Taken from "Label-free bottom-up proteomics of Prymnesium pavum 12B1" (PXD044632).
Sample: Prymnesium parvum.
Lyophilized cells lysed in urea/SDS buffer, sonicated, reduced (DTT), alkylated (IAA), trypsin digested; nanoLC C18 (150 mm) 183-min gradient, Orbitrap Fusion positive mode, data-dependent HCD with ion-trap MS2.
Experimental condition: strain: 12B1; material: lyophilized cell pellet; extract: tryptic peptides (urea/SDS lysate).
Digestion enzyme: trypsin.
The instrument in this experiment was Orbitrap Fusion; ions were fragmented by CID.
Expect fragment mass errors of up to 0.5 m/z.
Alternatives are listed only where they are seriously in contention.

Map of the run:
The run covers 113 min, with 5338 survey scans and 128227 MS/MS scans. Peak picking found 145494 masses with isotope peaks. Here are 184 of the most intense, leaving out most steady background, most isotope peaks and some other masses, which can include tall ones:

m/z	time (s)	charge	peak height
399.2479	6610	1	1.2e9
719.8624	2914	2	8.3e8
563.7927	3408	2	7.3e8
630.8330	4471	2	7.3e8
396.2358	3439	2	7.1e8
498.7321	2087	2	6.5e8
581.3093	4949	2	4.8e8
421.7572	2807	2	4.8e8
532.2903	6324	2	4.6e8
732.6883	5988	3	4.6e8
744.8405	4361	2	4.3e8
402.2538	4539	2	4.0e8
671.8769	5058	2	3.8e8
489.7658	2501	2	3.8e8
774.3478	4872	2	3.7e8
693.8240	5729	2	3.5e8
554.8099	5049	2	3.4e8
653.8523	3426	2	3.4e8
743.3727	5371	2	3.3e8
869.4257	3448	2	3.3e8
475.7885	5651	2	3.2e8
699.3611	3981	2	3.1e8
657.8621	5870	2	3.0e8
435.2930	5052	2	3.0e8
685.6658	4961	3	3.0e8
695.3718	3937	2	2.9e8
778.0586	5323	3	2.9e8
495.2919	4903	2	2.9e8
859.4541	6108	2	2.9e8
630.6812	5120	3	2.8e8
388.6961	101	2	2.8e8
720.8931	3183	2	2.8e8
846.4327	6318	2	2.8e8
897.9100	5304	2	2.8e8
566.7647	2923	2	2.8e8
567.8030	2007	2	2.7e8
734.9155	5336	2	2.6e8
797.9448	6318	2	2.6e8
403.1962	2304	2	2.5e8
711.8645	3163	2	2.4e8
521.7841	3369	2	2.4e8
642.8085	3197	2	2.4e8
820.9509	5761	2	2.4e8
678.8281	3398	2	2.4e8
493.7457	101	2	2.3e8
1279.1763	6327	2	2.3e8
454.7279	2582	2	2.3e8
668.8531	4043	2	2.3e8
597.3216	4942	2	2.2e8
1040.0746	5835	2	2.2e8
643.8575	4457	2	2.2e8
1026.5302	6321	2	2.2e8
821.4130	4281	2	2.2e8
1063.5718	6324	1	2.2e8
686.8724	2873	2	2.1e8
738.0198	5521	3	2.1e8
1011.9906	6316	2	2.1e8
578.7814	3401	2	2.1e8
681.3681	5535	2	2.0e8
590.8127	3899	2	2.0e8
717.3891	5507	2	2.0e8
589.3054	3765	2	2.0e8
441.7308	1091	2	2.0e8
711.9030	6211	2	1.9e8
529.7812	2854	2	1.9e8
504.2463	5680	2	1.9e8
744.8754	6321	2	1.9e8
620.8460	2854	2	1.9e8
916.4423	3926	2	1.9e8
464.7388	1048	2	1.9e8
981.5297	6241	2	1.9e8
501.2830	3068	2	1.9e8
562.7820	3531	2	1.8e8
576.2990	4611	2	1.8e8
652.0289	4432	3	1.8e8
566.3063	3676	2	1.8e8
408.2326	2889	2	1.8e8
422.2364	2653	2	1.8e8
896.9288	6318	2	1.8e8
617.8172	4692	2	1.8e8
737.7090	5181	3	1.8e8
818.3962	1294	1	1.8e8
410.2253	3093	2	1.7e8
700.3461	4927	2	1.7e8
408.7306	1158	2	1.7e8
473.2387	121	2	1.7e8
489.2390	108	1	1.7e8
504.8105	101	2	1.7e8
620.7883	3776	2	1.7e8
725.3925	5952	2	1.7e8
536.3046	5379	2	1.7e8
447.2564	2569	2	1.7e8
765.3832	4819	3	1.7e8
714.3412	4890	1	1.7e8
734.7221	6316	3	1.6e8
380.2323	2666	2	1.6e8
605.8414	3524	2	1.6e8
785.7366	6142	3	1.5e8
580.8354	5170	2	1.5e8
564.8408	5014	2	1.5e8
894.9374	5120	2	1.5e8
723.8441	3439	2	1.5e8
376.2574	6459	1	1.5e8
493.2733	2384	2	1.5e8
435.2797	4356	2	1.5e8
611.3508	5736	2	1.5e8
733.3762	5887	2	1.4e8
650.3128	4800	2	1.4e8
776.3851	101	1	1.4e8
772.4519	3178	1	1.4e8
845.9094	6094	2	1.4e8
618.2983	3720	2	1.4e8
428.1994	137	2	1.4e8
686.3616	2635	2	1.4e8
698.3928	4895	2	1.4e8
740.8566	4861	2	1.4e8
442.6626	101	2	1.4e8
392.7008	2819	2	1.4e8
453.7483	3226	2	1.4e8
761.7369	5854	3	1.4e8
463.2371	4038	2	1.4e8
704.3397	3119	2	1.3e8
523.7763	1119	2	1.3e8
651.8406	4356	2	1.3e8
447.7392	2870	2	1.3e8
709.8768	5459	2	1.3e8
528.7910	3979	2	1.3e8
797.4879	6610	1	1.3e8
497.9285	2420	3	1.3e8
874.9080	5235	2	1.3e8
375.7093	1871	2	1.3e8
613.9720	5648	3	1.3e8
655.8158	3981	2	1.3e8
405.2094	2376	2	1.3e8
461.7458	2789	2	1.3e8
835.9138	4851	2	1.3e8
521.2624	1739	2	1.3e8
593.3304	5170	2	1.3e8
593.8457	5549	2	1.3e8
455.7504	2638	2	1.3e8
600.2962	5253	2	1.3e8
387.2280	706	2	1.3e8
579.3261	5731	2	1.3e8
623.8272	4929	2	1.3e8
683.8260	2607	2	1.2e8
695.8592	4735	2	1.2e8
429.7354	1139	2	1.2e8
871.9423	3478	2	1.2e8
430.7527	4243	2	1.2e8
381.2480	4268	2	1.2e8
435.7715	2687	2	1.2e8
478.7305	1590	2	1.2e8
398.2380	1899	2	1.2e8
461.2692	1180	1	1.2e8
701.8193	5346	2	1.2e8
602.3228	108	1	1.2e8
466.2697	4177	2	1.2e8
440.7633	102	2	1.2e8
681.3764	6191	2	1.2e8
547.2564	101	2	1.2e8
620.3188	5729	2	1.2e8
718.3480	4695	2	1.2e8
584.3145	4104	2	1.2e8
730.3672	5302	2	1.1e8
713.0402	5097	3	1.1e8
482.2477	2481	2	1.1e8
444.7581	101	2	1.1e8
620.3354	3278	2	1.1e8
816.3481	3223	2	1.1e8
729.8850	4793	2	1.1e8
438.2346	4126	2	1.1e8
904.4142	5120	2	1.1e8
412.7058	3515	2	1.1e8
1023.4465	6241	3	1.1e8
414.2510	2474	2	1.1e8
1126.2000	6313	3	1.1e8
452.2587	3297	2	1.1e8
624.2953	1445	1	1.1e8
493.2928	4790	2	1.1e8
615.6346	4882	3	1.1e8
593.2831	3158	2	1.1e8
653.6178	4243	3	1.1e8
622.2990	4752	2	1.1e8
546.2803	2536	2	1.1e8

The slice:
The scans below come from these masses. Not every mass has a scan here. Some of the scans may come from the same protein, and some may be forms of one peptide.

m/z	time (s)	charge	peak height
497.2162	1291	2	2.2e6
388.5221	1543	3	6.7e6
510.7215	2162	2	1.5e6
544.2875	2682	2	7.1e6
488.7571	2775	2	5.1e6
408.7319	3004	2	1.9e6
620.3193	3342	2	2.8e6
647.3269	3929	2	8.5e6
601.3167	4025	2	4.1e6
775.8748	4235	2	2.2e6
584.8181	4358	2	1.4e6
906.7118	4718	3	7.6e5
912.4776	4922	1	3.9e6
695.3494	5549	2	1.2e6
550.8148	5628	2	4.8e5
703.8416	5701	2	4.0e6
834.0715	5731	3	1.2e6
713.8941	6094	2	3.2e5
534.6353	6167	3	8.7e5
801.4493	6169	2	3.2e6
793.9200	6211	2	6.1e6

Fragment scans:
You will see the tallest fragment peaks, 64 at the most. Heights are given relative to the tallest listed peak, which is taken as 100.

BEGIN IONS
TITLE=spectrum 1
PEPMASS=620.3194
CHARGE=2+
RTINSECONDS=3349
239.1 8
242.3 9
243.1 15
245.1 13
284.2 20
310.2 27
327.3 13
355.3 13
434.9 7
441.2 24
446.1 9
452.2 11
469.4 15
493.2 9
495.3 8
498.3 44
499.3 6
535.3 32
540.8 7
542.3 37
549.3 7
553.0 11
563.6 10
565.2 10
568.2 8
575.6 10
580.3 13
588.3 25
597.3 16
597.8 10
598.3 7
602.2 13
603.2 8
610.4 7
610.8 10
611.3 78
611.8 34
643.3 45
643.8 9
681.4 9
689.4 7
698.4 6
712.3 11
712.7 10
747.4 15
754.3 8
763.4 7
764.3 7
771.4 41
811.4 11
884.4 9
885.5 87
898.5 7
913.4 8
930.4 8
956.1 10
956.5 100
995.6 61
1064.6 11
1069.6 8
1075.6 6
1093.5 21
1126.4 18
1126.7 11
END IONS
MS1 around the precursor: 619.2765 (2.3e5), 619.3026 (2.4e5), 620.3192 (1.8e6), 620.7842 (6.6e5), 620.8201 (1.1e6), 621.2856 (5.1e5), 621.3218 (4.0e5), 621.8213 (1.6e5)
Peptide matches:
1. IGIANQTTMYK - 99%
Protein: 4-hydroxy-3-methylbut-2-enyl diphosphate reductase (AB1Y20_023060, A0AB34JCY7)
Fragment matches: [(310.2, "y2 +YK"), (441.2, "y3 +M"), (542.3, "y4 +T"), (643.3, "y5 +T"), (771.4, "y6 +Q"), (885.5, "y7 +N"), (956.5, "y8 +A"), (1069.6, "y9 +I"), (535.3, "y9++"), (1126.7, "y10 +G"), (284.2, "b3 +IGI"), (355.3, "b4 +A"), (469.4, "b5 +N"), (597.3, "b6 +Q"), (698.4, "b7 +T"), (930.4, "b9 +TM"), (1093.5, "b10 +Y"), (754.3, "y6-NH3"), (452.2, "b5-NH3"), (580.3, "b6-NH3"), (681.4, "b7-NH3"), (913.4, "b9-NH3"), (1075.6, "b10-H2O"), (327.3, "a4"), (611.3, "precursor-H2O++")]

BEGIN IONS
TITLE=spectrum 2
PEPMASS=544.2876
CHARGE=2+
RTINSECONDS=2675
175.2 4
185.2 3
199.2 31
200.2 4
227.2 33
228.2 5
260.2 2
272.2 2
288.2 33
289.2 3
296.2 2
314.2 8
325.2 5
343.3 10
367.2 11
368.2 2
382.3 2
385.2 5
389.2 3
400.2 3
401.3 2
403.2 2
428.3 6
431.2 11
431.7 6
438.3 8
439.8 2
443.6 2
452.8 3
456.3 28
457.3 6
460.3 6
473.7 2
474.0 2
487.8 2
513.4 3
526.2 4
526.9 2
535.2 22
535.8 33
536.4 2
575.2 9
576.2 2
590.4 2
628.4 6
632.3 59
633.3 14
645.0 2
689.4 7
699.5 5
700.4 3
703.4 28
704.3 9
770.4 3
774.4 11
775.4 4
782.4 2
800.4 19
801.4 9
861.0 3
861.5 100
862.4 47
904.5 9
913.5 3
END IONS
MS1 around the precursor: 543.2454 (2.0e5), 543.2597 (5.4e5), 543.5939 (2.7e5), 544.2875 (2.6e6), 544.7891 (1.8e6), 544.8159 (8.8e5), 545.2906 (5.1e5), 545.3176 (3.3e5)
Peptide matches:
1. LISAAGDGDIR - 99%
Protein: Guanine nucleotide-binding protein subunit beta-like protein (AB1Y20_014234, A0AB34ID48)
Fragment matches: [(175.2, "y1 +R"), (288.2, "y2 +I"), (403.2, "y3 +D"), (460.3, "y4 +G"), (575.2, "y5 +D"), (632.3, "y6 +G"), (703.4, "y7 +A"), (774.4, "y8 +A"), (861.5, "y9 +S"), (431.2, "y9++"), (487.8, "y10++ +I"), (227.2, "b2 +LI"), (314.2, "b3 +S"), (456.3, "b5 +AA"), (513.4, "b6 +G"), (628.4, "b7 +D"), (800.4, "b9 +GD"), (913.5, "b10 +I"), (343.3, "y7-H2O++"), (296.2, "b3-H2O"), (367.2, "b4-H2O"), (438.3, "b5-H2O"), (782.4, "b9-H2O"), (199.2, "a2"), (428.3, "a5"), (535.2, "precursor-H2O++"), (368.2, "b4-H2O M+1"), (457.3, "b5 M+1"), (576.2, "y5 M+1"), (633.3, "y6 M+1"), (704.3, "y7 M+1"), (775.4, "y8 M+1"), (801.4, "b9 M+1"), (862.4, "y9 M+1")]

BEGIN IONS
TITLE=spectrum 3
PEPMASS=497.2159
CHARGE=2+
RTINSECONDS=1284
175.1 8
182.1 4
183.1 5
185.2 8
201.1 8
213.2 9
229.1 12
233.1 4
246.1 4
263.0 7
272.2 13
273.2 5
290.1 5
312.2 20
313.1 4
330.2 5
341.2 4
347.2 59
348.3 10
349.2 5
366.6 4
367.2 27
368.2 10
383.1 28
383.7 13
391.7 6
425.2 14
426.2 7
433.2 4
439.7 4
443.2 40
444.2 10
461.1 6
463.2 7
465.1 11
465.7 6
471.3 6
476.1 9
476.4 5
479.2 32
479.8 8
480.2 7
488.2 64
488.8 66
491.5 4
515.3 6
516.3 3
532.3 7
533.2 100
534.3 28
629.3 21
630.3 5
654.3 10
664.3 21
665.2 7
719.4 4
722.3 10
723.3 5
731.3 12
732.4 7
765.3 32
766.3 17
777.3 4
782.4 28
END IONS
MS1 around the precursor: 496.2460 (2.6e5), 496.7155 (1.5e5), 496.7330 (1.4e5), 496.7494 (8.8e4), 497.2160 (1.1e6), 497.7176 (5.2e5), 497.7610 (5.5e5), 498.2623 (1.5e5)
Peptide matches:
1. EVTMGEGDR - 99%
Protein: 4-hydroxy-3-methylbut-2-enyl diphosphate reductase (AB1Y20_023060, A0AB34JCY7)
Fragment matches: [(175.1, "y1 +R"), (290.1, "y2 +D"), (347.2, "y3 +G"), (476.1, "y4 +E"), (533.2, "y5 +G"), (664.3, "y6 +M"), (765.3, "y7 +T"), (383.1, "y7++"), (229.1, "b2 +EV"), (461.1, "b4 +TM"), (272.2, "y2-H2O"), (515.3, "y5-H2O"), (312.2, "b3-H2O"), (443.2, "b4-H2O"), (629.3, "b6-H2O"), (201.1, "a2"), (488.2, "precursor-H2O++"), (444.2, "b4-H2O M+1"), (534.3, "y5 M+1"), (630.3, "b6-H2O M+1"), (665.2, "y6 M+1"), (766.3, "y7 M+1")]

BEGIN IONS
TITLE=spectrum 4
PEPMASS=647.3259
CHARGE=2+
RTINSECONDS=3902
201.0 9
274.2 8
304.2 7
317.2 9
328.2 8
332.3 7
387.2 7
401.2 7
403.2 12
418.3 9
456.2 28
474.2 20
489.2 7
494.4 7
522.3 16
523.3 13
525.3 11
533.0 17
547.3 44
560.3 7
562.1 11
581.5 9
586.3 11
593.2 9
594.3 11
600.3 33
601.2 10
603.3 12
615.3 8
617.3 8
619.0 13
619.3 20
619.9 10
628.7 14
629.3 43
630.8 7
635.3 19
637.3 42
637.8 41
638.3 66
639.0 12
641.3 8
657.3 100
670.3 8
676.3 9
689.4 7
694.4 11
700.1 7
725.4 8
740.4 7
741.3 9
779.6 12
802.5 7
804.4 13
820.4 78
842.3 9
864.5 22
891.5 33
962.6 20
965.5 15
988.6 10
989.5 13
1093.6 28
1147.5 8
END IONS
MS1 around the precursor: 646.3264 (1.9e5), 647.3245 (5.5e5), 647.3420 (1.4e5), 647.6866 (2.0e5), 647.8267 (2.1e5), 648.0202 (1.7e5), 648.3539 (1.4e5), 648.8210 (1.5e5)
Peptide matches:
1. TVMAAYGPENLK - 99%
Protein: 4-hydroxy-3-methylbut-2-enyl diphosphate reductase (AB1Y20_023060, A0AB34JCY7)
Fragment matches: [(600.3, "y5"), (657.3, "y6 +G"), (820.4, "y7 +Y"), (891.5, "y8 +A"), (962.6, "y9 +A"), (1093.6, "y10 +M"), (547.3, "y10++"), (201.0, "b2 +TV"), (332.3, "b3 +M"), (403.2, "b4 +A"), (474.2, "b5 +A"), (637.3, "b6 +Y"), (694.4, "b7 +G"), (1147.5, "b11"), (802.5, "y7-H2O"), (456.2, "b5-H2O"), (619.3, "b6-H2O"), (676.3, "b7-H2O"), (304.2, "a3"), (638.3, "precursor-H2O++"), (601.2, "y5 M+1")]

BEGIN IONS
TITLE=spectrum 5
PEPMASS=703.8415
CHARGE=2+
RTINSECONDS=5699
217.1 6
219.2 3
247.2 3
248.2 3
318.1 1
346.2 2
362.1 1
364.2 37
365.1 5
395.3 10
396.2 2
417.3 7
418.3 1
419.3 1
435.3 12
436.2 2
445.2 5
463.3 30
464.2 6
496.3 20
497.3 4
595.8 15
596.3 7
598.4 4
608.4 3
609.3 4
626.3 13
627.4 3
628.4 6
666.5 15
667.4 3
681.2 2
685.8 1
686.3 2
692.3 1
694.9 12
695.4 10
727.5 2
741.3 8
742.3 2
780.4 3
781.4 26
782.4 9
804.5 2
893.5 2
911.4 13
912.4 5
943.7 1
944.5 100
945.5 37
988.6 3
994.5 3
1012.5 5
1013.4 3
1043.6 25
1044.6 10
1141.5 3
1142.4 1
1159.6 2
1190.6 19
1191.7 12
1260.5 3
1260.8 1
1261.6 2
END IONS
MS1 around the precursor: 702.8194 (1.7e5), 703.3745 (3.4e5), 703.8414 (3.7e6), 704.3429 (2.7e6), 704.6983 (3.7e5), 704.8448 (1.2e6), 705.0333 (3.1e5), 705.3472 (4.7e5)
Peptide matches:
1. TDFVYDGLTFTK - 99%
Protein: Uncharacterized protein (AB1Y20_010715, A0AB34ISY0)
Fragment matches: [(248.2, "y2 +TK"), (395.3, "y3 +F"), (496.3, "y4 +T"), (609.3, "y5 +L"), (666.5, "y6 +G"), (781.4, "y7 +D"), (944.5, "y8 +Y"), (1043.6, "y9 +V"), (1190.6, "y10 +F"), (595.8, "y10++"), (217.1, "b2 +TD"), (364.2, "b3 +F"), (463.3, "b4 +V"), (626.3, "b5 +Y"), (741.3, "b6 +D"), (911.4, "b8 +GL"), (1012.5, "b9 +T"), (1159.6, "b10 +F"), (1260.5, "b11 +T"), (346.2, "b3-H2O"), (445.2, "b4-H2O"), (608.4, "b5-H2O"), (780.4, "b7-H2O"), (893.5, "b8-H2O"), (994.5, "b9-H2O"), (1141.5, "b10-H2O"), (435.3, "a4"), (598.4, "a5"), (694.9, "precursor-H2O++"), (365.1, "b3 M+1"), (396.2, "y3 M+1"), (464.2, "b4 M+1"), (497.3, "y4 M+1"), (627.4, "b5 M+1"), (667.4, "y6 M+1"), (742.3, "b6 M+1"), (782.4, "y7 M+1"), (912.4, "b8 M+1"), (945.5, "y8 M+1"), (1013.4, "b9 M+1"), (1044.6, "y9 M+1"), (1142.4, "b10-H2O M+1"), (1191.7, "y10 M+1")]

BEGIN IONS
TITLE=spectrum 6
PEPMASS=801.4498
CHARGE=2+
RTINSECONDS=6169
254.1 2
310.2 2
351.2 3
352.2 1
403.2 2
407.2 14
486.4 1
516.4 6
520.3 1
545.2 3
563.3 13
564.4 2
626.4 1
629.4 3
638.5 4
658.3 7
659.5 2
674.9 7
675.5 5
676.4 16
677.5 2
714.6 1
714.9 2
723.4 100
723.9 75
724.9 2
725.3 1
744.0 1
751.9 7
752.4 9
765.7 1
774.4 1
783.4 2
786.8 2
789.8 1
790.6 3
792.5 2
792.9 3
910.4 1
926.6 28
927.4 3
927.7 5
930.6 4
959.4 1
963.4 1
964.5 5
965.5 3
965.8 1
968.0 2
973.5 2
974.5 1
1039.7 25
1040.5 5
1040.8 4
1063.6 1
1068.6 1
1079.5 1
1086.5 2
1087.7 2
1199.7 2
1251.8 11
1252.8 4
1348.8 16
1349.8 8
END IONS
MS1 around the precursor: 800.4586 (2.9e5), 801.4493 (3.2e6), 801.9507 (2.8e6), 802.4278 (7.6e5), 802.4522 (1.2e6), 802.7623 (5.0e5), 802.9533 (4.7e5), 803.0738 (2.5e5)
Peptide matches:
1. VGPPPDLPSLLLNNR - 99%
Protein: ATP-dependent Clp protease proteolytic subunit (AB1Y20_019818, A0AB34JVQ2)
Fragment matches: [(403.2, "y3 +NNR"), (516.4, "y4 +L"), (629.4, "y5 +L"), (926.6, "y8 +PSL"), (1039.7, "y9 +L"), (1251.8, "y11 +PD"), (1348.8, "y12 +P"), (674.9, "y12++"), (723.4, "y13++ +P"), (751.9, "y14++ +G"), (351.2, "b4"), (563.3, "b6 +PD"), (676.4, "b7 +L"), (1086.5, "b11"), (1199.7, "b12 +L"), (545.2, "b6-H2O"), (658.3, "b7-H2O"), (352.2, "b4 M+1"), (564.4, "b6 M+1"), (659.5, "b7-H2O M+1"), (677.5, "b7 M+1"), (1040.5, "y9 M+1"), (1087.7, "b11 M+1"), (1252.8, "y11 M+1"), (1349.8, "y12 M+1")]

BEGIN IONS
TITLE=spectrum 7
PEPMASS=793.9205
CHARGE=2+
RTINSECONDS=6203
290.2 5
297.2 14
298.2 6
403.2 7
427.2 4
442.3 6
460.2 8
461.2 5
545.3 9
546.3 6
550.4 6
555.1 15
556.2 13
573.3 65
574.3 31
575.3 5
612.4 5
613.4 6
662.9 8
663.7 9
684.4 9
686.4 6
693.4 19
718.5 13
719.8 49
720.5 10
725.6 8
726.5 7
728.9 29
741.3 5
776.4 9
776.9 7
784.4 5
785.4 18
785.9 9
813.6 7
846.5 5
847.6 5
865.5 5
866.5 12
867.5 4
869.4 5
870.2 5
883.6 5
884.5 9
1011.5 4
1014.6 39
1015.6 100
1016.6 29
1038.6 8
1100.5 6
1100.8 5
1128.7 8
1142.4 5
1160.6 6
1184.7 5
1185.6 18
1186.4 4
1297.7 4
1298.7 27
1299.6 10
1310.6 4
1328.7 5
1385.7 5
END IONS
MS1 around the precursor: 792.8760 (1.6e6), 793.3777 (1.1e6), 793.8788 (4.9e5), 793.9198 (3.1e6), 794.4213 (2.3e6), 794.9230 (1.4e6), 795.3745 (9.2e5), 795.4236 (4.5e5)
Peptide matches:
1. SEQDLPAKPAFLSAL - 99%
Protein: ATP-dependent Clp protease proteolytic subunit (AB1Y20_019818, A0AB34JVQ2)
Fragment matches: [(290.2, "y3 +SAL"), (403.2, "y4 +L"), (550.4, "y5 +F"), (718.5, "y7 +PA"), (846.5, "y8 +K"), (1014.6, "y10 +PA"), (460.2, "b4"), (573.3, "b5 +L"), (741.3, "b7 +PA"), (869.4, "b8 +K"), (1184.7, "b11 +PAF"), (1297.7, "b12 +L"), (442.3, "b4-H2O"), (555.1, "b5-H2O"), (545.3, "a5"), (785.9, "precursor-NH3++"), (574.3, "b5 M+1")]

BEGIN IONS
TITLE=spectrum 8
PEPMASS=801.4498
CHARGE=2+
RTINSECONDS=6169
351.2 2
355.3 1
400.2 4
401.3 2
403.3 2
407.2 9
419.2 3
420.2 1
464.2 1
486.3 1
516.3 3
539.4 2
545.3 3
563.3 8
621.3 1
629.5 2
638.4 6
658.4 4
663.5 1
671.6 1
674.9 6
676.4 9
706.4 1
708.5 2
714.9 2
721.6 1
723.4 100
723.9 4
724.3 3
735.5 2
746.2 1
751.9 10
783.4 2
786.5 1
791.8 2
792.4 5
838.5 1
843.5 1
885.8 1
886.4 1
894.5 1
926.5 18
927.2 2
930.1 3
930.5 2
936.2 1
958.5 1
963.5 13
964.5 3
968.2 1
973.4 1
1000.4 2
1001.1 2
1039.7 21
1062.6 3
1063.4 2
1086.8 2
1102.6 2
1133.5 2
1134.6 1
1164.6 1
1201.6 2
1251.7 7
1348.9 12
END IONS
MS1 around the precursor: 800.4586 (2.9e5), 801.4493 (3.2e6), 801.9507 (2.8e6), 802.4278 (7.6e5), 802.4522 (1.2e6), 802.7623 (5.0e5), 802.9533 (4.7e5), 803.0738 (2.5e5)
Same precursor as scan 6 and at about the same time. Shared peaks include scan 6's y5, y8, y9, y11, y12, y12++, y13++ and y14++.
Peptide matches:
1. VGPPPDLPSLLLNNR - 99%
Protein: ATP-dependent Clp protease proteolytic subunit (AB1Y20_019818, A0AB34JVQ2)
Fragment matches: [(403.3, "y3 +NNR"), (516.3, "y4 +L"), (629.5, "y5 +L"), (926.5, "y8 +PSL"), (1039.7, "y9 +L"), (1251.7, "y11 +PD"), (1348.9, "y12 +P"), (674.9, "y12++"), (723.4, "y13++ +P"), (751.9, "y14++ +G"), (563.3, "b6"), (676.4, "b7 +L"), (1086.8, "b11"), (545.3, "b6-H2O"), (658.4, "b7-H2O")]

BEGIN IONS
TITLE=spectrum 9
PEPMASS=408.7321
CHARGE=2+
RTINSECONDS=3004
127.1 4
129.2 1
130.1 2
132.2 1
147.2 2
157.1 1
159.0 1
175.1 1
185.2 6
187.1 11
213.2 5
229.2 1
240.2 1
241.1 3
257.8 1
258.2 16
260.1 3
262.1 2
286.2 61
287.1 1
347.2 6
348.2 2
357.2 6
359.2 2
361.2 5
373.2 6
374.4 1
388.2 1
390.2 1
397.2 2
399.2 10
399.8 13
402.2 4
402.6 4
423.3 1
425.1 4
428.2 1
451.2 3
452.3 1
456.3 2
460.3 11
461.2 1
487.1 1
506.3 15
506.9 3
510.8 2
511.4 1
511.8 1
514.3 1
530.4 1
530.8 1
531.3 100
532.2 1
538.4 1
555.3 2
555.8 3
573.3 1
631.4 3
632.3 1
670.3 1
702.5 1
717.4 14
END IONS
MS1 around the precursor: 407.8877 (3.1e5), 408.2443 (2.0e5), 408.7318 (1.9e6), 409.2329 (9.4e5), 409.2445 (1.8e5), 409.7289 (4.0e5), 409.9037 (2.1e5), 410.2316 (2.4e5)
Peptide matches:
1. VWAVVDK - 99%
Protein: 4-hydroxy-3-methylbut-2-enyl diphosphate reductase (AB1Y20_023060, A0AB34JCY7)
Fragment matches: [(262.1, "y2 +DK"), (361.2, "y3 +V"), (460.3, "y4 +V"), (531.3, "y5 +A"), (717.4, "y6 +W"), (286.2, "b2 +VW"), (357.2, "b3 +A"), (456.3, "b4 +V"), (258.2, "a2"), (399.8, "precursor-H2O++"), (461.2, "y4 M+1"), (532.2, "y5 M+1")]

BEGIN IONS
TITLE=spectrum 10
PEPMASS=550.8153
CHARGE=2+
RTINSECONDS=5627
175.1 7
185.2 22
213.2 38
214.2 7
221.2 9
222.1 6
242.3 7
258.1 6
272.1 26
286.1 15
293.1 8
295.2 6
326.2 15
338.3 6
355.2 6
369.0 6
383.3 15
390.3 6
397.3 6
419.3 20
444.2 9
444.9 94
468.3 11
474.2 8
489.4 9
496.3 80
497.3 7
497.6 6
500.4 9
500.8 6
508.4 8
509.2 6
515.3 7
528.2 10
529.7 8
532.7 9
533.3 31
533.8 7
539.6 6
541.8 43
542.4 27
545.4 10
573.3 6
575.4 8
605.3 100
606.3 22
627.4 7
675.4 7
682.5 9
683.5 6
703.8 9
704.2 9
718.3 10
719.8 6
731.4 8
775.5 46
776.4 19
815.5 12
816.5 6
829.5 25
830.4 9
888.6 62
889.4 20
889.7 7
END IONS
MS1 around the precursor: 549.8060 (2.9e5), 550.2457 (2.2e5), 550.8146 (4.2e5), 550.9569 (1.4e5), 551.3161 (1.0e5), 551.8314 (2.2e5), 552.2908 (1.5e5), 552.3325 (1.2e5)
Peptide matches:
1. IVLGLWM[+15.9949]PR - 99%
Protein: Uncharacterized protein (AB1Y20_010715, A0AB34ISY0)
Fragment matches: [(175.1, "y1 +R"), (272.1, "y2 +P"), (419.3, "y3 +M[+15.9949]"), (605.3, "y4 +W"), (718.3, "y5 +L"), (775.5, "y6 +G"), (888.6, "y7 +L"), (444.9, "y7++"), (213.2, "b2 +IV"), (326.2, "b3 +L"), (383.3, "b4 +G"), (496.3, "b5 +L"), (682.5, "b6 +W"), (829.5, "b7 +M[+15.9949]"), (185.2, "a2"), (541.8, "precursor-H2O++"), (497.3, "b5 M+1"), (606.3, "y4 M+1"), (776.4, "y6 M+1"), (830.4, "b7 M+1"), (889.4, "y7 M+1")]

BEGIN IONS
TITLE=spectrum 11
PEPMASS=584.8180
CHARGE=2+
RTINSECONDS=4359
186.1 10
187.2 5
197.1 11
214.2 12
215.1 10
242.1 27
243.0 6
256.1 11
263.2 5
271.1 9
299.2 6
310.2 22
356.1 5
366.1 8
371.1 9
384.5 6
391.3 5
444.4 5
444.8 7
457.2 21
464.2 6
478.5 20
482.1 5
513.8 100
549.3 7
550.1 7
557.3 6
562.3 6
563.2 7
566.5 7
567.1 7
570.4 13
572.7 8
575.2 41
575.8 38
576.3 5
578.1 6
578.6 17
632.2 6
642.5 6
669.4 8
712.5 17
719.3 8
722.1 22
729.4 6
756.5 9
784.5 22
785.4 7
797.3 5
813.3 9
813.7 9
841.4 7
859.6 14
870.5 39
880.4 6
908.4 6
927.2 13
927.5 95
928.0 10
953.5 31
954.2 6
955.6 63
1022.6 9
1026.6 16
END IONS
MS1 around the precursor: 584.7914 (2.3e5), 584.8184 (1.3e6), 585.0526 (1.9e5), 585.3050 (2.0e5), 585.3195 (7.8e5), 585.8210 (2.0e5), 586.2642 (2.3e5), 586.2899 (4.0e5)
Peptide matches:
1. AAVGGGSVLFYK - 99%
Protein: NAD(P)-binding domain-containing protein (AB1Y20_008835, A0AB34IVP8)
Fragment matches: [(310.2, "y2 +YK"), (457.2, "y3 +F"), (570.4, "y4 +L"), (669.4, "y5 +V"), (756.5, "y6 +S"), (870.5, "y8 +GG"), (927.5, "y9 +G"), (1026.6, "y10 +V"), (513.8, "y10++"), (242.1, "b3 +AAV"), (299.2, "b4 +G"), (712.5, "b9"), (859.6, "b10 +F"), (1022.6, "b11 +Y"), (841.4, "b10-H2O"), (214.2, "a3"), (271.1, "a4"), (575.8, "precursor-H2O++")]

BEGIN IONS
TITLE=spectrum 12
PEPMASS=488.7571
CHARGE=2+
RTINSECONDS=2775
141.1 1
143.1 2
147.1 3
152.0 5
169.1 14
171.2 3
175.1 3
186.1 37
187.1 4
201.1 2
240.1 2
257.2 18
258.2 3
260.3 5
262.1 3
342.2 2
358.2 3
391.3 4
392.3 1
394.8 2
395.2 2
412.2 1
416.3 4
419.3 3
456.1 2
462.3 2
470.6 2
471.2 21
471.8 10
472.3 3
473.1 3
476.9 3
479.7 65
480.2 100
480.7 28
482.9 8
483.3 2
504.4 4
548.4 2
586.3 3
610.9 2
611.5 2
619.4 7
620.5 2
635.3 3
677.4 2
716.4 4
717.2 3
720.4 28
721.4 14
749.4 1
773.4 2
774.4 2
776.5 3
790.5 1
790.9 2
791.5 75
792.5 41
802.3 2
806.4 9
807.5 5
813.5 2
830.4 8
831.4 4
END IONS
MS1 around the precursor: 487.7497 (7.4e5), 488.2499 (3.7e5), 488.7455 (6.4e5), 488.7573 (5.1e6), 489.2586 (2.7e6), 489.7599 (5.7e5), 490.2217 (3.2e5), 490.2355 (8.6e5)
Peptide matches:
1. GQATDIMIK - 99%
Protein: ATP-dependent Clp protease proteolytic subunit (AB1Y20_019818, A0AB34JVQ2)
Fragment matches: [(147.1, "y1 +K"), (260.3, "y2 +I"), (391.3, "y3 +M"), (504.4, "y4 +I"), (619.4, "y5 +D"), (720.4, "y6 +T"), (791.5, "y7 +A"), (186.1, "b2 +GQ"), (257.2, "b3 +A"), (358.2, "b4 +T"), (586.3, "b6 +DI"), (830.4, "b8 +MI"), (773.4, "y7-H2O"), (169.1, "b2-NH3"), (240.1, "b3-NH3"), (813.5, "b8-NH3"), (480.2, "precursor-H2O++"), (392.3, "y3 M+1"), (620.5, "y5 M+1"), (721.4, "y6 M+1"), (792.5, "y7 M+1"), (831.4, "b8 M+1")]

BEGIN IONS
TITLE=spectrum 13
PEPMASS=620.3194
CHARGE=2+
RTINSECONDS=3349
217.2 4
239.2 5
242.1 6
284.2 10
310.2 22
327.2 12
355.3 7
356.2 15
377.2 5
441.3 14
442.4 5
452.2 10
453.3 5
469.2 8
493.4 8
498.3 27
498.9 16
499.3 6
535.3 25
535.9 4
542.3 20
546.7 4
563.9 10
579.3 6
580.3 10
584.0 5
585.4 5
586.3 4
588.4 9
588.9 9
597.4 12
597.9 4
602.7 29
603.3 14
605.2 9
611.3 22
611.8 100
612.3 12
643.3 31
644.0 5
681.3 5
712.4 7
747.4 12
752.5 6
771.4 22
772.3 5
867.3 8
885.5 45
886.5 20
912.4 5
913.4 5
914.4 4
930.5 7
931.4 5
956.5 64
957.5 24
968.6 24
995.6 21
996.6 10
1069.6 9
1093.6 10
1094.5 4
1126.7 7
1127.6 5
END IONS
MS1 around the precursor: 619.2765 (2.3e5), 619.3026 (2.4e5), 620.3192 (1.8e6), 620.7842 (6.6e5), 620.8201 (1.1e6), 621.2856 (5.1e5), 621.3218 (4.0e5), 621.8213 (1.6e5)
Same precursor as scan 1 and at about the same time. Shared peaks include that scan's y4, y5, y6, y7, y8, y9, y9++ and y10.
Peptide matches:
1. IGIANQTTMYK - 99%
Protein: 4-hydroxy-3-methylbut-2-enyl diphosphate reductase (AB1Y20_023060, A0AB34JCY7)
Fragment matches: [(310.2, "y2 +YK"), (441.3, "y3 +M"), (542.3, "y4 +T"), (643.3, "y5 +T"), (771.4, "y6 +Q"), (885.5, "y7 +N"), (956.5, "y8 +A"), (1069.6, "y9 +I"), (535.3, "y9++"), (1126.7, "y10 +G"), (563.9, "y10++"), (284.2, "b3 +IGI"), (355.3, "b4 +A"), (469.2, "b5 +N"), (597.4, "b6 +Q"), (930.5, "b9 +TTM"), (1093.6, "b10 +Y"), (452.2, "b5-NH3"), (579.3, "b6-H2O"), (580.3, "b6-NH3"), (681.3, "b7-NH3"), (912.4, "b9-H2O"), (327.2, "a4"), (611.8, "precursor-H2O++"), (442.4, "y3 M+1"), (772.3, "y6 M+1"), (886.5, "y7 M+1"), (957.5, "y8 M+1"), (1094.5, "b10 M+1"), (1127.6, "y10 M+1")]

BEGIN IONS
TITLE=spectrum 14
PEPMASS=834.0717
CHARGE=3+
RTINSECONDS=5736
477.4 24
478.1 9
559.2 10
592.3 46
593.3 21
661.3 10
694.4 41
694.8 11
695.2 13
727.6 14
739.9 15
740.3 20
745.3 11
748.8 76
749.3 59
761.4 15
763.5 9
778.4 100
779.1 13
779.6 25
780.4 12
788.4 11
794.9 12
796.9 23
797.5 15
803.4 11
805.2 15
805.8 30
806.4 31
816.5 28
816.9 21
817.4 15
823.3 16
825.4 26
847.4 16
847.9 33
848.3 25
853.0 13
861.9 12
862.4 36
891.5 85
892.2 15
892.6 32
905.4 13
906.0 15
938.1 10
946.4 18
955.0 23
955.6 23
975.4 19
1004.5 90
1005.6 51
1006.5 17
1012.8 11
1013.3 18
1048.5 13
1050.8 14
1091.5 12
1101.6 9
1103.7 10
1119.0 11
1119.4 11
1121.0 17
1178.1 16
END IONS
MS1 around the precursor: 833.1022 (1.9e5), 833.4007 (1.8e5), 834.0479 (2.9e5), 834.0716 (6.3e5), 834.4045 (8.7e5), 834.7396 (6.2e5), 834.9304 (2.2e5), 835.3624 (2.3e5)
Peptide matches:
1. NSEHLITTDQSGNVILWDAMQK - 98%
Protein: Guanine nucleotide-binding protein subunit beta-like protein (AB1Y20_014234, A0AB34ID48)
Fragment matches: [(477.4, "y4"), (592.3, "y5 +D"), (778.4, "y6 +W"), (891.5, "y7 +L"), (1004.5, "y8 +I"), (1103.7, "y9 +V"), (803.4, "y14++"), (694.4, "b6"), (748.8, "b14++"), (805.8, "b15++ +I"), (862.4, "b16++ +L"), (955.0, "b17++ +W"), (1012.8, "b18++ +D"), (1048.5, "b19++ +A"), (593.3, "y5 M+1"), (1005.6, "y8 M+1")]

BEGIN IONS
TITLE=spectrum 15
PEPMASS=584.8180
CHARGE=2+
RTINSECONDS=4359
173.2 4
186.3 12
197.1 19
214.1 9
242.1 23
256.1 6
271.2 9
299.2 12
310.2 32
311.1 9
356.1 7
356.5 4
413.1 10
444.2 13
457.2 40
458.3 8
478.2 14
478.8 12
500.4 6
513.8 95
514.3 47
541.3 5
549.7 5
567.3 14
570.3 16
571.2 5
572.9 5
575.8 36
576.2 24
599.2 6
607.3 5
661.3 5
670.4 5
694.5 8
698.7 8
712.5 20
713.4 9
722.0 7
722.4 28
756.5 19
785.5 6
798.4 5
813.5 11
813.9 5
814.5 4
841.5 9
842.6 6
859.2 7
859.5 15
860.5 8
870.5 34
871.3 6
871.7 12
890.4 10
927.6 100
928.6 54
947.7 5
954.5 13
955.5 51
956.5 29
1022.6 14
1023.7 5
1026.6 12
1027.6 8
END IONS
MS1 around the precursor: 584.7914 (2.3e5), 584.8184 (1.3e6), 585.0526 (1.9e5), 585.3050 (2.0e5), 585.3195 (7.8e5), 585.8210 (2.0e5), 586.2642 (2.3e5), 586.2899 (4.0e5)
Same precursor as scan 11 and at about the same time. The peaks in common include scan 11's y2, y3, y4, y6, y8, y9, y10 and y10++.
Peptide matches:
1. AAVGGGSVLFYK - 99%
Protein: NAD(P)-binding domain-containing protein (AB1Y20_008835, A0AB34IVP8)
Fragment matches: [(310.2, "y2 +YK"), (457.2, "y3 +F"), (570.3, "y4 +L"), (756.5, "y6 +SV"), (813.5, "y7 +G"), (870.5, "y8 +G"), (927.6, "y9 +G"), (1026.6, "y10 +V"), (513.8, "y10++"), (242.1, "b3 +AAV"), (299.2, "b4 +G"), (413.1, "b6 +GG"), (500.4, "b7 +S"), (599.2, "b8 +V"), (712.5, "b9 +L"), (859.5, "b10 +F"), (1022.6, "b11 +Y"), (694.5, "b9-H2O"), (841.5, "b10-H2O"), (214.1, "a3"), (271.2, "a4"), (575.8, "precursor-H2O++"), (458.3, "y3 M+1"), (571.2, "y4 M+1"), (713.4, "b9 M+1"), (842.6, "b10-H2O M+1"), (860.5, "b10 M+1"), (928.6, "y9 M+1"), (1023.7, "b11 M+1"), (1027.6, "y10 M+1")]

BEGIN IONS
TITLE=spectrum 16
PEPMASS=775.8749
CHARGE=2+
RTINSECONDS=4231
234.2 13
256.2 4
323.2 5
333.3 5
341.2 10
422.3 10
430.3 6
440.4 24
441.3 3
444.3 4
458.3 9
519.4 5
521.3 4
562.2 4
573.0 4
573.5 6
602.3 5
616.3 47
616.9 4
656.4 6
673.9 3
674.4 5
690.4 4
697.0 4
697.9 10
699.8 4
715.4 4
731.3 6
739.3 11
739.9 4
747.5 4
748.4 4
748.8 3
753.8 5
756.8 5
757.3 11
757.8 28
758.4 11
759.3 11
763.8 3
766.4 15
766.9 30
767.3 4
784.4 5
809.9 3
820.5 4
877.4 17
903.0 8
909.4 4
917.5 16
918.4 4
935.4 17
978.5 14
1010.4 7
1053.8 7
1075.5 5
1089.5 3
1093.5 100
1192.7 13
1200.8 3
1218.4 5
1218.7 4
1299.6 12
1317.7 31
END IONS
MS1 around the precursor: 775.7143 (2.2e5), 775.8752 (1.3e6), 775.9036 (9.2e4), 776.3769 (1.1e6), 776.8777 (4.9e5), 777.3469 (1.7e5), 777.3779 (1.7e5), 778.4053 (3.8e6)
Peptide matches:
1. GVTTVDTTC[+57.0215]PWVSK - 99%
Protein: 4-hydroxy-3-methylbut-2-enyl diphosphate reductase (AB1Y20_023060, A0AB34JCY7)
Fragment matches: [(234.2, "y2 +SK"), (333.3, "y3 +V"), (519.4, "y4 +W"), (616.3, "y5 +P"), (877.4, "y7 +TC[+57.0215]"), (978.5, "y8 +T"), (1093.5, "y9 +D"), (1192.7, "y10 +V"), (697.9, "y12++ +TT"), (458.3, "b5"), (573.5, "b6 +D"), (674.4, "b7 +T"), (935.4, "b9 +TC[+57.0215]"), (1317.7, "b12 +PWV"), (759.3, "y6-NH3"), (1075.5, "y9-H2O"), (341.2, "b4-H2O"), (440.4, "b5-H2O"), (656.4, "b7-H2O"), (757.3, "b8-H2O"), (917.5, "b9-H2O"), (1299.6, "b12-H2O"), (430.3, "a5"), (766.9, "precursor-H2O++"), (918.4, "b9-H2O M+1")]

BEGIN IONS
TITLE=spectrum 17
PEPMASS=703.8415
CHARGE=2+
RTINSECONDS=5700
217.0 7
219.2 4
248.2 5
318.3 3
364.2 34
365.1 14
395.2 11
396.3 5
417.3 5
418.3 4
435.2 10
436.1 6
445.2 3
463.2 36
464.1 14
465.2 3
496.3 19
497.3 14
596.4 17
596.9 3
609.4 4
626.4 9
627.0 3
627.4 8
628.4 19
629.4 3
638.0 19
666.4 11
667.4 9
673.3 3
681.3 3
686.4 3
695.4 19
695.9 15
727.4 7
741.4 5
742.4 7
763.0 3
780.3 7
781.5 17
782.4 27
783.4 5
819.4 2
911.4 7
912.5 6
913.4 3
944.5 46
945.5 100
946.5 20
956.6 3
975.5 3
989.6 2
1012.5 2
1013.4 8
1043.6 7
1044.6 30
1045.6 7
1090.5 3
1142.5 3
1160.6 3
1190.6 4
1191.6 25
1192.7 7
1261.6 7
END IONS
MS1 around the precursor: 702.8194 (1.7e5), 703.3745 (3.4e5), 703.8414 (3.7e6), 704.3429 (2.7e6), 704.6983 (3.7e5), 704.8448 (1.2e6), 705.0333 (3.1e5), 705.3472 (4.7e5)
Same precursor as scan 5 and at about the same time. The peaks in common include scan 5's y3, y4, y5, y6, y7, y8, y9 and y10.
Peptide matches:
1. TDFVYDGLTFTK - 99%
Protein: Uncharacterized protein (AB1Y20_010715, A0AB34ISY0)
Fragment matches: [(248.2, "y2 +TK"), (395.2, "y3 +F"), (496.3, "y4 +T"), (609.4, "y5 +L"), (666.4, "y6 +G"), (781.5, "y7 +D"), (944.5, "y8 +Y"), (1043.6, "y9 +V"), (1190.6, "y10 +F"), (217.0, "b2 +TD"), (364.2, "b3 +F"), (463.2, "b4 +V"), (626.4, "b5 +Y"), (741.4, "b6 +D"), (911.4, "b8 +GL"), (1012.5, "b9 +T"), (445.2, "b4-H2O"), (780.3, "b7-H2O"), (435.2, "a4"), (464.1, "b4 M+1")]

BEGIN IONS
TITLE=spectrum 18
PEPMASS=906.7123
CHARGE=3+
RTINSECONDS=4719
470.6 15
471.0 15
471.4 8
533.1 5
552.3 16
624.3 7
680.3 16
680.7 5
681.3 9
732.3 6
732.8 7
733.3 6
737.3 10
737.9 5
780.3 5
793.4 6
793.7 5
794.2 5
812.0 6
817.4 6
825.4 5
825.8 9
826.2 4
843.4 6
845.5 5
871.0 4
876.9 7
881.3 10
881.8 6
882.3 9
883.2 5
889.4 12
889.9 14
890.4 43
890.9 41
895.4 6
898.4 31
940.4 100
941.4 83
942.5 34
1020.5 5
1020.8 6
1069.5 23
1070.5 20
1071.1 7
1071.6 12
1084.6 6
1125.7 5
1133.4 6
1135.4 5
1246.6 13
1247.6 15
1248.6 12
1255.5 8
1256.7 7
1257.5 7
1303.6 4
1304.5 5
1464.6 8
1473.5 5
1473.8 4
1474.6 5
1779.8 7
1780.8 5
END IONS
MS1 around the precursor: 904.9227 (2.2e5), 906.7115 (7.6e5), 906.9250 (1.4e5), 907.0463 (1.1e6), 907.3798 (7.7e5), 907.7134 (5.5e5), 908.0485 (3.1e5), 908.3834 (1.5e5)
Peptide matches:
1. ALYTSHENGC[+57.0215]IGC[+57.0215]WEPYGATSGC[+57.0215]K - 90%
Protein: Guanine nucleotide-binding protein subunit beta-like protein (AB1Y20_014234, A0AB34ID48)
Fragment matches: [(552.3, "y5"), (680.3, "y7 +GA"), (843.4, "y8 +Y"), (940.4, "y9 +P"), (471.0, "y9++"), (1069.5, "y10 +E"), (1255.5, "y11 +W"), (793.4, "y14++ +IGC[+57.0215]"), (1135.4, "y20++"), (1133.4, "b10"), (1246.6, "b11 +I"), (1303.6, "b12 +G"), (732.3, "b13++ +C[+57.0215]"), (825.8, "b14++ +W"), (889.9, "b15++ +E"), (898.4, "b8-H2O"), (881.3, "b15-H2O++ or b15-NH3++")]

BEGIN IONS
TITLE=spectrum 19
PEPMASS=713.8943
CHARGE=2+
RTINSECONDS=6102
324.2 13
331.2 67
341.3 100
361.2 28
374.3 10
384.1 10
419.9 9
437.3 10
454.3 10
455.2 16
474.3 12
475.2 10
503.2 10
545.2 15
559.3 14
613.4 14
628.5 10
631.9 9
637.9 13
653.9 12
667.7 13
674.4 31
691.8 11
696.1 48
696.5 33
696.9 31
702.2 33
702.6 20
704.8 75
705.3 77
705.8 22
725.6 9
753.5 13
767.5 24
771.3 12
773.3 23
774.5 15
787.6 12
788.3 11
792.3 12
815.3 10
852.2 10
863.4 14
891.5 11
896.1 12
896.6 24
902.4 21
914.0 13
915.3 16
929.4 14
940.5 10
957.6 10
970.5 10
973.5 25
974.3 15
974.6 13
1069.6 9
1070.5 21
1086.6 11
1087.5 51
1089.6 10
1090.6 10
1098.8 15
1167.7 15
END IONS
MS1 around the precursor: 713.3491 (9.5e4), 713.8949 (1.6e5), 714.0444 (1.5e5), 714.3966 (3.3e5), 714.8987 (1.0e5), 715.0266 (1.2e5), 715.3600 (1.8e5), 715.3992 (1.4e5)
Peptide matches:
1. QVLLAEVEALGER - 99%
Protein: Uncharacterized protein (AB1Y20_019621, A0AB34JUZ3)
Fragment matches: [(361.2, "y3 +GER"), (474.3, "y4 +L"), (545.2, "y5 +A"), (674.4, "y6 +E"), (773.3, "y7 +V"), (902.4, "y8 +E"), (973.5, "y9 +A"), (1086.6, "y10 +L"), (341.3, "b3 +QVL"), (454.3, "b4 +L"), (753.5, "b7 +AEV"), (324.2, "b3-NH3"), (437.3, "b4-NH3"), (705.3, "precursor-H2O++"), (774.5, "y7 M+1")]

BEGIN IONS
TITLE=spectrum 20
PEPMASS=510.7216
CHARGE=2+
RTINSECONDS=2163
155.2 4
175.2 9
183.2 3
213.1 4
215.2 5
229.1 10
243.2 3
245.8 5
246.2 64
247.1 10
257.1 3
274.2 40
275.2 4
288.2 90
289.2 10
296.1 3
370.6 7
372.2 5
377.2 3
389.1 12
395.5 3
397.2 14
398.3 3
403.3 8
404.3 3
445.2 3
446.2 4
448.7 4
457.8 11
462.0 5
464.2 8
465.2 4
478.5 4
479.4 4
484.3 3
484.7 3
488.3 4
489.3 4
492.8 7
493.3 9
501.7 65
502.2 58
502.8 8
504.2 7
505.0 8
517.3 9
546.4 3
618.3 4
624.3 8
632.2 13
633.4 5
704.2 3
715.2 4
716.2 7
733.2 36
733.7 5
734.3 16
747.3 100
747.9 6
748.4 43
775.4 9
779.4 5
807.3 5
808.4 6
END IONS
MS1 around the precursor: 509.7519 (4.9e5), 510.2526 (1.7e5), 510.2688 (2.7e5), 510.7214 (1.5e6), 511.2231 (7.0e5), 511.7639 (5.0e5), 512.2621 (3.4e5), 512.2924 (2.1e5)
Peptide matches:
1. C[+57.0215]LDDNDLR - 99%
Protein: NADH dehydrogenase [ubiquinone] 1 alpha subcomplex subunit 8 (AB1Y20_009343, A0AB34K4A0)
Fragment matches: [(175.2, "y1 +R"), (288.2, "y2 +L"), (403.3, "y3 +D"), (517.3, "y4 +N"), (632.2, "y5 +D"), (747.3, "y6 +D"), (274.2, "b2 +C[+57.0215]L"), (389.1, "b3 +D"), (504.2, "b4 +D"), (618.3, "b5 +N"), (733.2, "b6 +D"), (715.2, "b6-H2O"), (716.2, "b6-NH3"), (246.2, "a2"), (501.7, "precursor-H2O++"), (404.3, "y3 M+1"), (633.4, "y5 M+1")]

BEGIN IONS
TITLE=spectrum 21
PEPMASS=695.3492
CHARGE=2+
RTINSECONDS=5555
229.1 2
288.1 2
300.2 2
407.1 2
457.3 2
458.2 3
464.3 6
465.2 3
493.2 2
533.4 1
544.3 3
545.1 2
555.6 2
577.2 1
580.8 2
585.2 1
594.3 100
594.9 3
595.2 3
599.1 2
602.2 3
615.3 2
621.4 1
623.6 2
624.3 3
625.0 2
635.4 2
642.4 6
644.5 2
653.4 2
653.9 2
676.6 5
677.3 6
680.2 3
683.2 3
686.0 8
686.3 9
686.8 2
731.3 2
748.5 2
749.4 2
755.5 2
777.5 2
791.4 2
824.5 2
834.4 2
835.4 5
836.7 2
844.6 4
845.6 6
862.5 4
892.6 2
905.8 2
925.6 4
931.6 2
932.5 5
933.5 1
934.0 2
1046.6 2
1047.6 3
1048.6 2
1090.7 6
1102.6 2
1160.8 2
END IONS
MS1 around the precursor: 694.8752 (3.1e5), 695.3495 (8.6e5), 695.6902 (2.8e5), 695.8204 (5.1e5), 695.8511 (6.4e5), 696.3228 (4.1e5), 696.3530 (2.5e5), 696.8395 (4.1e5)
Peptide matches:
1. SDPPTTDFAGLLR - 85%
2. another sequence or form - 15%
Protein: NAD(P)-binding domain-containing protein (AB1Y20_008835, A0AB34IVP8)
Fragment matches: [(288.1, "y2 +LR"), (458.2, "y4 +GL"), (676.6, "y6 +FA"), (1090.7, "y10"), (594.3, "y11++ +P"), (932.5, "b9"), (1102.6, "b11 +GL"), (933.5, "b9 M+1")]

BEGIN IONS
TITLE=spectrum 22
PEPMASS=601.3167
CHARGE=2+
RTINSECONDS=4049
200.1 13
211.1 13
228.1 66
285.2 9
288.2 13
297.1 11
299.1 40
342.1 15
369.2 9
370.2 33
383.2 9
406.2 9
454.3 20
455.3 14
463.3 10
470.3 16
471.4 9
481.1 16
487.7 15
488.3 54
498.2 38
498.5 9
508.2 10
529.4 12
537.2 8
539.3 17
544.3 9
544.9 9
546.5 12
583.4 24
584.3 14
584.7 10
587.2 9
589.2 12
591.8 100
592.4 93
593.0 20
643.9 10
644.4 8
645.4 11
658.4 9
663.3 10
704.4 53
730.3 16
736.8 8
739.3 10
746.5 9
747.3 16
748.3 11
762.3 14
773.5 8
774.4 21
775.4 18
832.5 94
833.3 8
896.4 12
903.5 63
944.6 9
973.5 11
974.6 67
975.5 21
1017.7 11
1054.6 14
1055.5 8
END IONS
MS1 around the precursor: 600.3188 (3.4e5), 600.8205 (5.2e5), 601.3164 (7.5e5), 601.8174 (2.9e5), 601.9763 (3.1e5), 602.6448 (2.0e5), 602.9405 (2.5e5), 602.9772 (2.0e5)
Peptide matches:
1. NLAAGAPVFADR - 95%
Protein: Uncharacterized protein (AB1Y20_010715, A0AB34ISY0)
Fragment matches: [(508.2, "y4"), (704.4, "y6 +PV"), (775.4, "y7 +A"), (832.5, "y8 +G"), (903.5, "y9 +A"), (974.6, "y10 +A"), (544.3, "y11++ +L"), (228.1, "b2 +NL"), (299.1, "b3 +A"), (370.2, "b4 +A"), (498.2, "b6 +GA"), (211.1, "b2-NH3"), (200.1, "a2"), (592.4, "precursor-H2O++"), (833.3, "y8 M+1"), (975.5, "y10 M+1")]

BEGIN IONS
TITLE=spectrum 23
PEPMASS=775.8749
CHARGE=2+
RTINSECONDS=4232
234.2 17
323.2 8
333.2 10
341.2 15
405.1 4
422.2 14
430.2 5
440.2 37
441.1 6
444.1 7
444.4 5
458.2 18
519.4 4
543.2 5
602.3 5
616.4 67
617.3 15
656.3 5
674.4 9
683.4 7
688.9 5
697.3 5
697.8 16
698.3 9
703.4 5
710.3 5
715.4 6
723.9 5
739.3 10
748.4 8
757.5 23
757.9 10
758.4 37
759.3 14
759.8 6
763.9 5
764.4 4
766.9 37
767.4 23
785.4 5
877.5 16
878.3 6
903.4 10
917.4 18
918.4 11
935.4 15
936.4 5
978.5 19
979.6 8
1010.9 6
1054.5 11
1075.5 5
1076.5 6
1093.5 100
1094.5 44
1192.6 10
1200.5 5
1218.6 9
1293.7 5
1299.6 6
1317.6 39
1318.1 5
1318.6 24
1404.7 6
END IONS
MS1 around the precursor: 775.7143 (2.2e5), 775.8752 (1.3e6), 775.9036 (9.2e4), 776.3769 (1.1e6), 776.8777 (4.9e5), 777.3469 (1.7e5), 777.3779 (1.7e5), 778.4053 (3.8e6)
Same precursor as scan 16 and at about the same time. Recurring here: that scan's y3, y4, y5, y7, y8, y9, y10 and y12++.
Peptide matches:
1. GVTTVDTTC[+57.0215]PWVSK - 99%
Protein: 4-hydroxy-3-methylbut-2-enyl diphosphate reductase (AB1Y20_023060, A0AB34JCY7)
Fragment matches: [(234.2, "y2 +SK"), (333.2, "y3 +V"), (519.4, "y4 +W"), (616.4, "y5 +P"), (877.5, "y7 +TC[+57.0215]"), (978.5, "y8 +T"), (1093.5, "y9 +D"), (1192.6, "y10 +V"), (1293.7, "y11 +T"), (697.8, "y12++ +T"), (458.2, "b5"), (674.4, "b7 +DT"), (935.4, "b9 +TC[+57.0215]"), (1218.6, "b11 +PW"), (1317.6, "b12 +V"), (1404.7, "b13 +S"), (758.4, "y6-H2O"), (1075.5, "y9-H2O"), (1076.5, "y9-NH3"), (688.9, "y12-H2O++"), (341.2, "b4-H2O"), (440.2, "b5-H2O"), (656.3, "b7-H2O"), (757.5, "b8-H2O"), (917.4, "b9-H2O"), (1200.5, "b11-H2O"), (1299.6, "b12-H2O"), (766.9, "precursor-H2O++"), (441.1, "b5-H2O M+1"), (617.3, "y5 M+1"), (878.3, "y7 M+1"), (918.4, "b9-H2O M+1"), (936.4, "b9 M+1"), (979.6, "y8 M+1"), (1094.5, "y9 M+1")]

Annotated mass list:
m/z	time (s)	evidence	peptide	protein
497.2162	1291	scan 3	EVTMGEGDR	4-hydroxy-3-methylbut-2-enyl diphosphate reductase (A0AB34JCY7)
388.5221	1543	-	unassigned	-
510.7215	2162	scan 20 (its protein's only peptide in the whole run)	C[+57.0215]LDDNDLR	NADH dehydrogenase [ubiquinone] 1 alpha subcomplex subunit 8 (A0AB34K4A0) (rests on one peptide)
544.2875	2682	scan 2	LISAAGDGDIR	Guanine nucleotide-binding protein subunit beta-like protein (A0AB34ID48)
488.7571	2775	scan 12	GQATDIMIK	ATP-dependent Clp protease proteolytic subunit (A0AB34JVQ2)
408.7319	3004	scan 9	VWAVVDK	4-hydroxy-3-methylbut-2-enyl diphosphate reductase (A0AB34JCY7)
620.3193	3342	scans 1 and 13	IGIANQTTMYK	4-hydroxy-3-methylbut-2-enyl diphosphate reductase (A0AB34JCY7)
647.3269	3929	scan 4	TVMAAYGPENLK	4-hydroxy-3-methylbut-2-enyl diphosphate reductase (A0AB34JCY7)
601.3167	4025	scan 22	NLAAGAPVFADR	Uncharacterized protein (A0AB34ISY0)
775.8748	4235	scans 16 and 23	GVTTVDTTC[+57.0215]PWVSK	4-hydroxy-3-methylbut-2-enyl diphosphate reductase (A0AB34JCY7)
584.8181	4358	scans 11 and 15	AAVGGGSVLFYK	NAD(P)-binding domain-containing protein (A0AB34IVP8)
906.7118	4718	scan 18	ALYTSHENGC[+57.0215]IGC[+57.0215]WEPYGATSGC[+57.0215]K	Guanine nucleotide-binding protein subunit beta-like protein (A0AB34ID48)
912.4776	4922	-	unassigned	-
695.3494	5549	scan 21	SDPPTTDFAGLLR	NAD(P)-binding domain-containing protein (A0AB34IVP8)
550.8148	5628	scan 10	IVLGLWM[+15.9949]PR	Uncharacterized protein (A0AB34ISY0)
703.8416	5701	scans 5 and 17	TDFVYDGLTFTK	Uncharacterized protein (A0AB34ISY0)
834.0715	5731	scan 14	NSEHLITTDQSGNVILWDAMQK	Guanine nucleotide-binding protein subunit beta-like protein (A0AB34ID48)
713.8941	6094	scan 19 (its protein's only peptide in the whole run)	QVLLAEVEALGER	Uncharacterized protein (A0AB34JUZ3) (rests on one peptide)
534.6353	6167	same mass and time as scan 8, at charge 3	VGPPPDLPSLLLNNR	ATP-dependent Clp protease proteolytic subunit (A0AB34JVQ2)
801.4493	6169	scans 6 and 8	VGPPPDLPSLLLNNR	ATP-dependent Clp protease proteolytic subunit (A0AB34JVQ2)
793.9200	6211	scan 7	SEQDLPAKPAFLSAL	ATP-dependent Clp protease proteolytic subunit (A0AB34JVQ2)

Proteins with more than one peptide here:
- Scans 1, 3, 4, 9, 13, 16 and 23: 5 peptides of 4-hydroxy-3-methylbut-2-enyl diphosphate reductase (AB1Y20_023060, A0AB34JCY7). These scans cover residues 103-111, 210-230, 309-319 and 332-343 of its 476 residues.
- Scans 2, 14 and 18: 3 peptides of Guanine nucleotide-binding protein subunit beta-like protein (AB1Y20_014234, A0AB34ID48). These scans cover residues 44-65, 140-150 and 269-292 of its 340 residues.
- Scans 5, 10, 17 and 22: 3 peptides of Uncharacterized protein (AB1Y20_010715, A0AB34ISY0). These scans cover residues 19-30, 182-190 and 235-246 of its 304 residues.
- Scans 6, 7, 8 and 12: 3 peptides of ATP-dependent Clp protease proteolytic subunit (AB1Y20_019818, A0AB34JVQ2). These scans cover residues 62-76, 181-189 and 242-256 of its 256 residues.
- Scans 11, 15 and 21: 2 peptides of NAD(P)-binding domain-containing protein (AB1Y20_008835, A0AB34IVP8). These scans cover residues 149-160 and 238-250 of its 258 residues.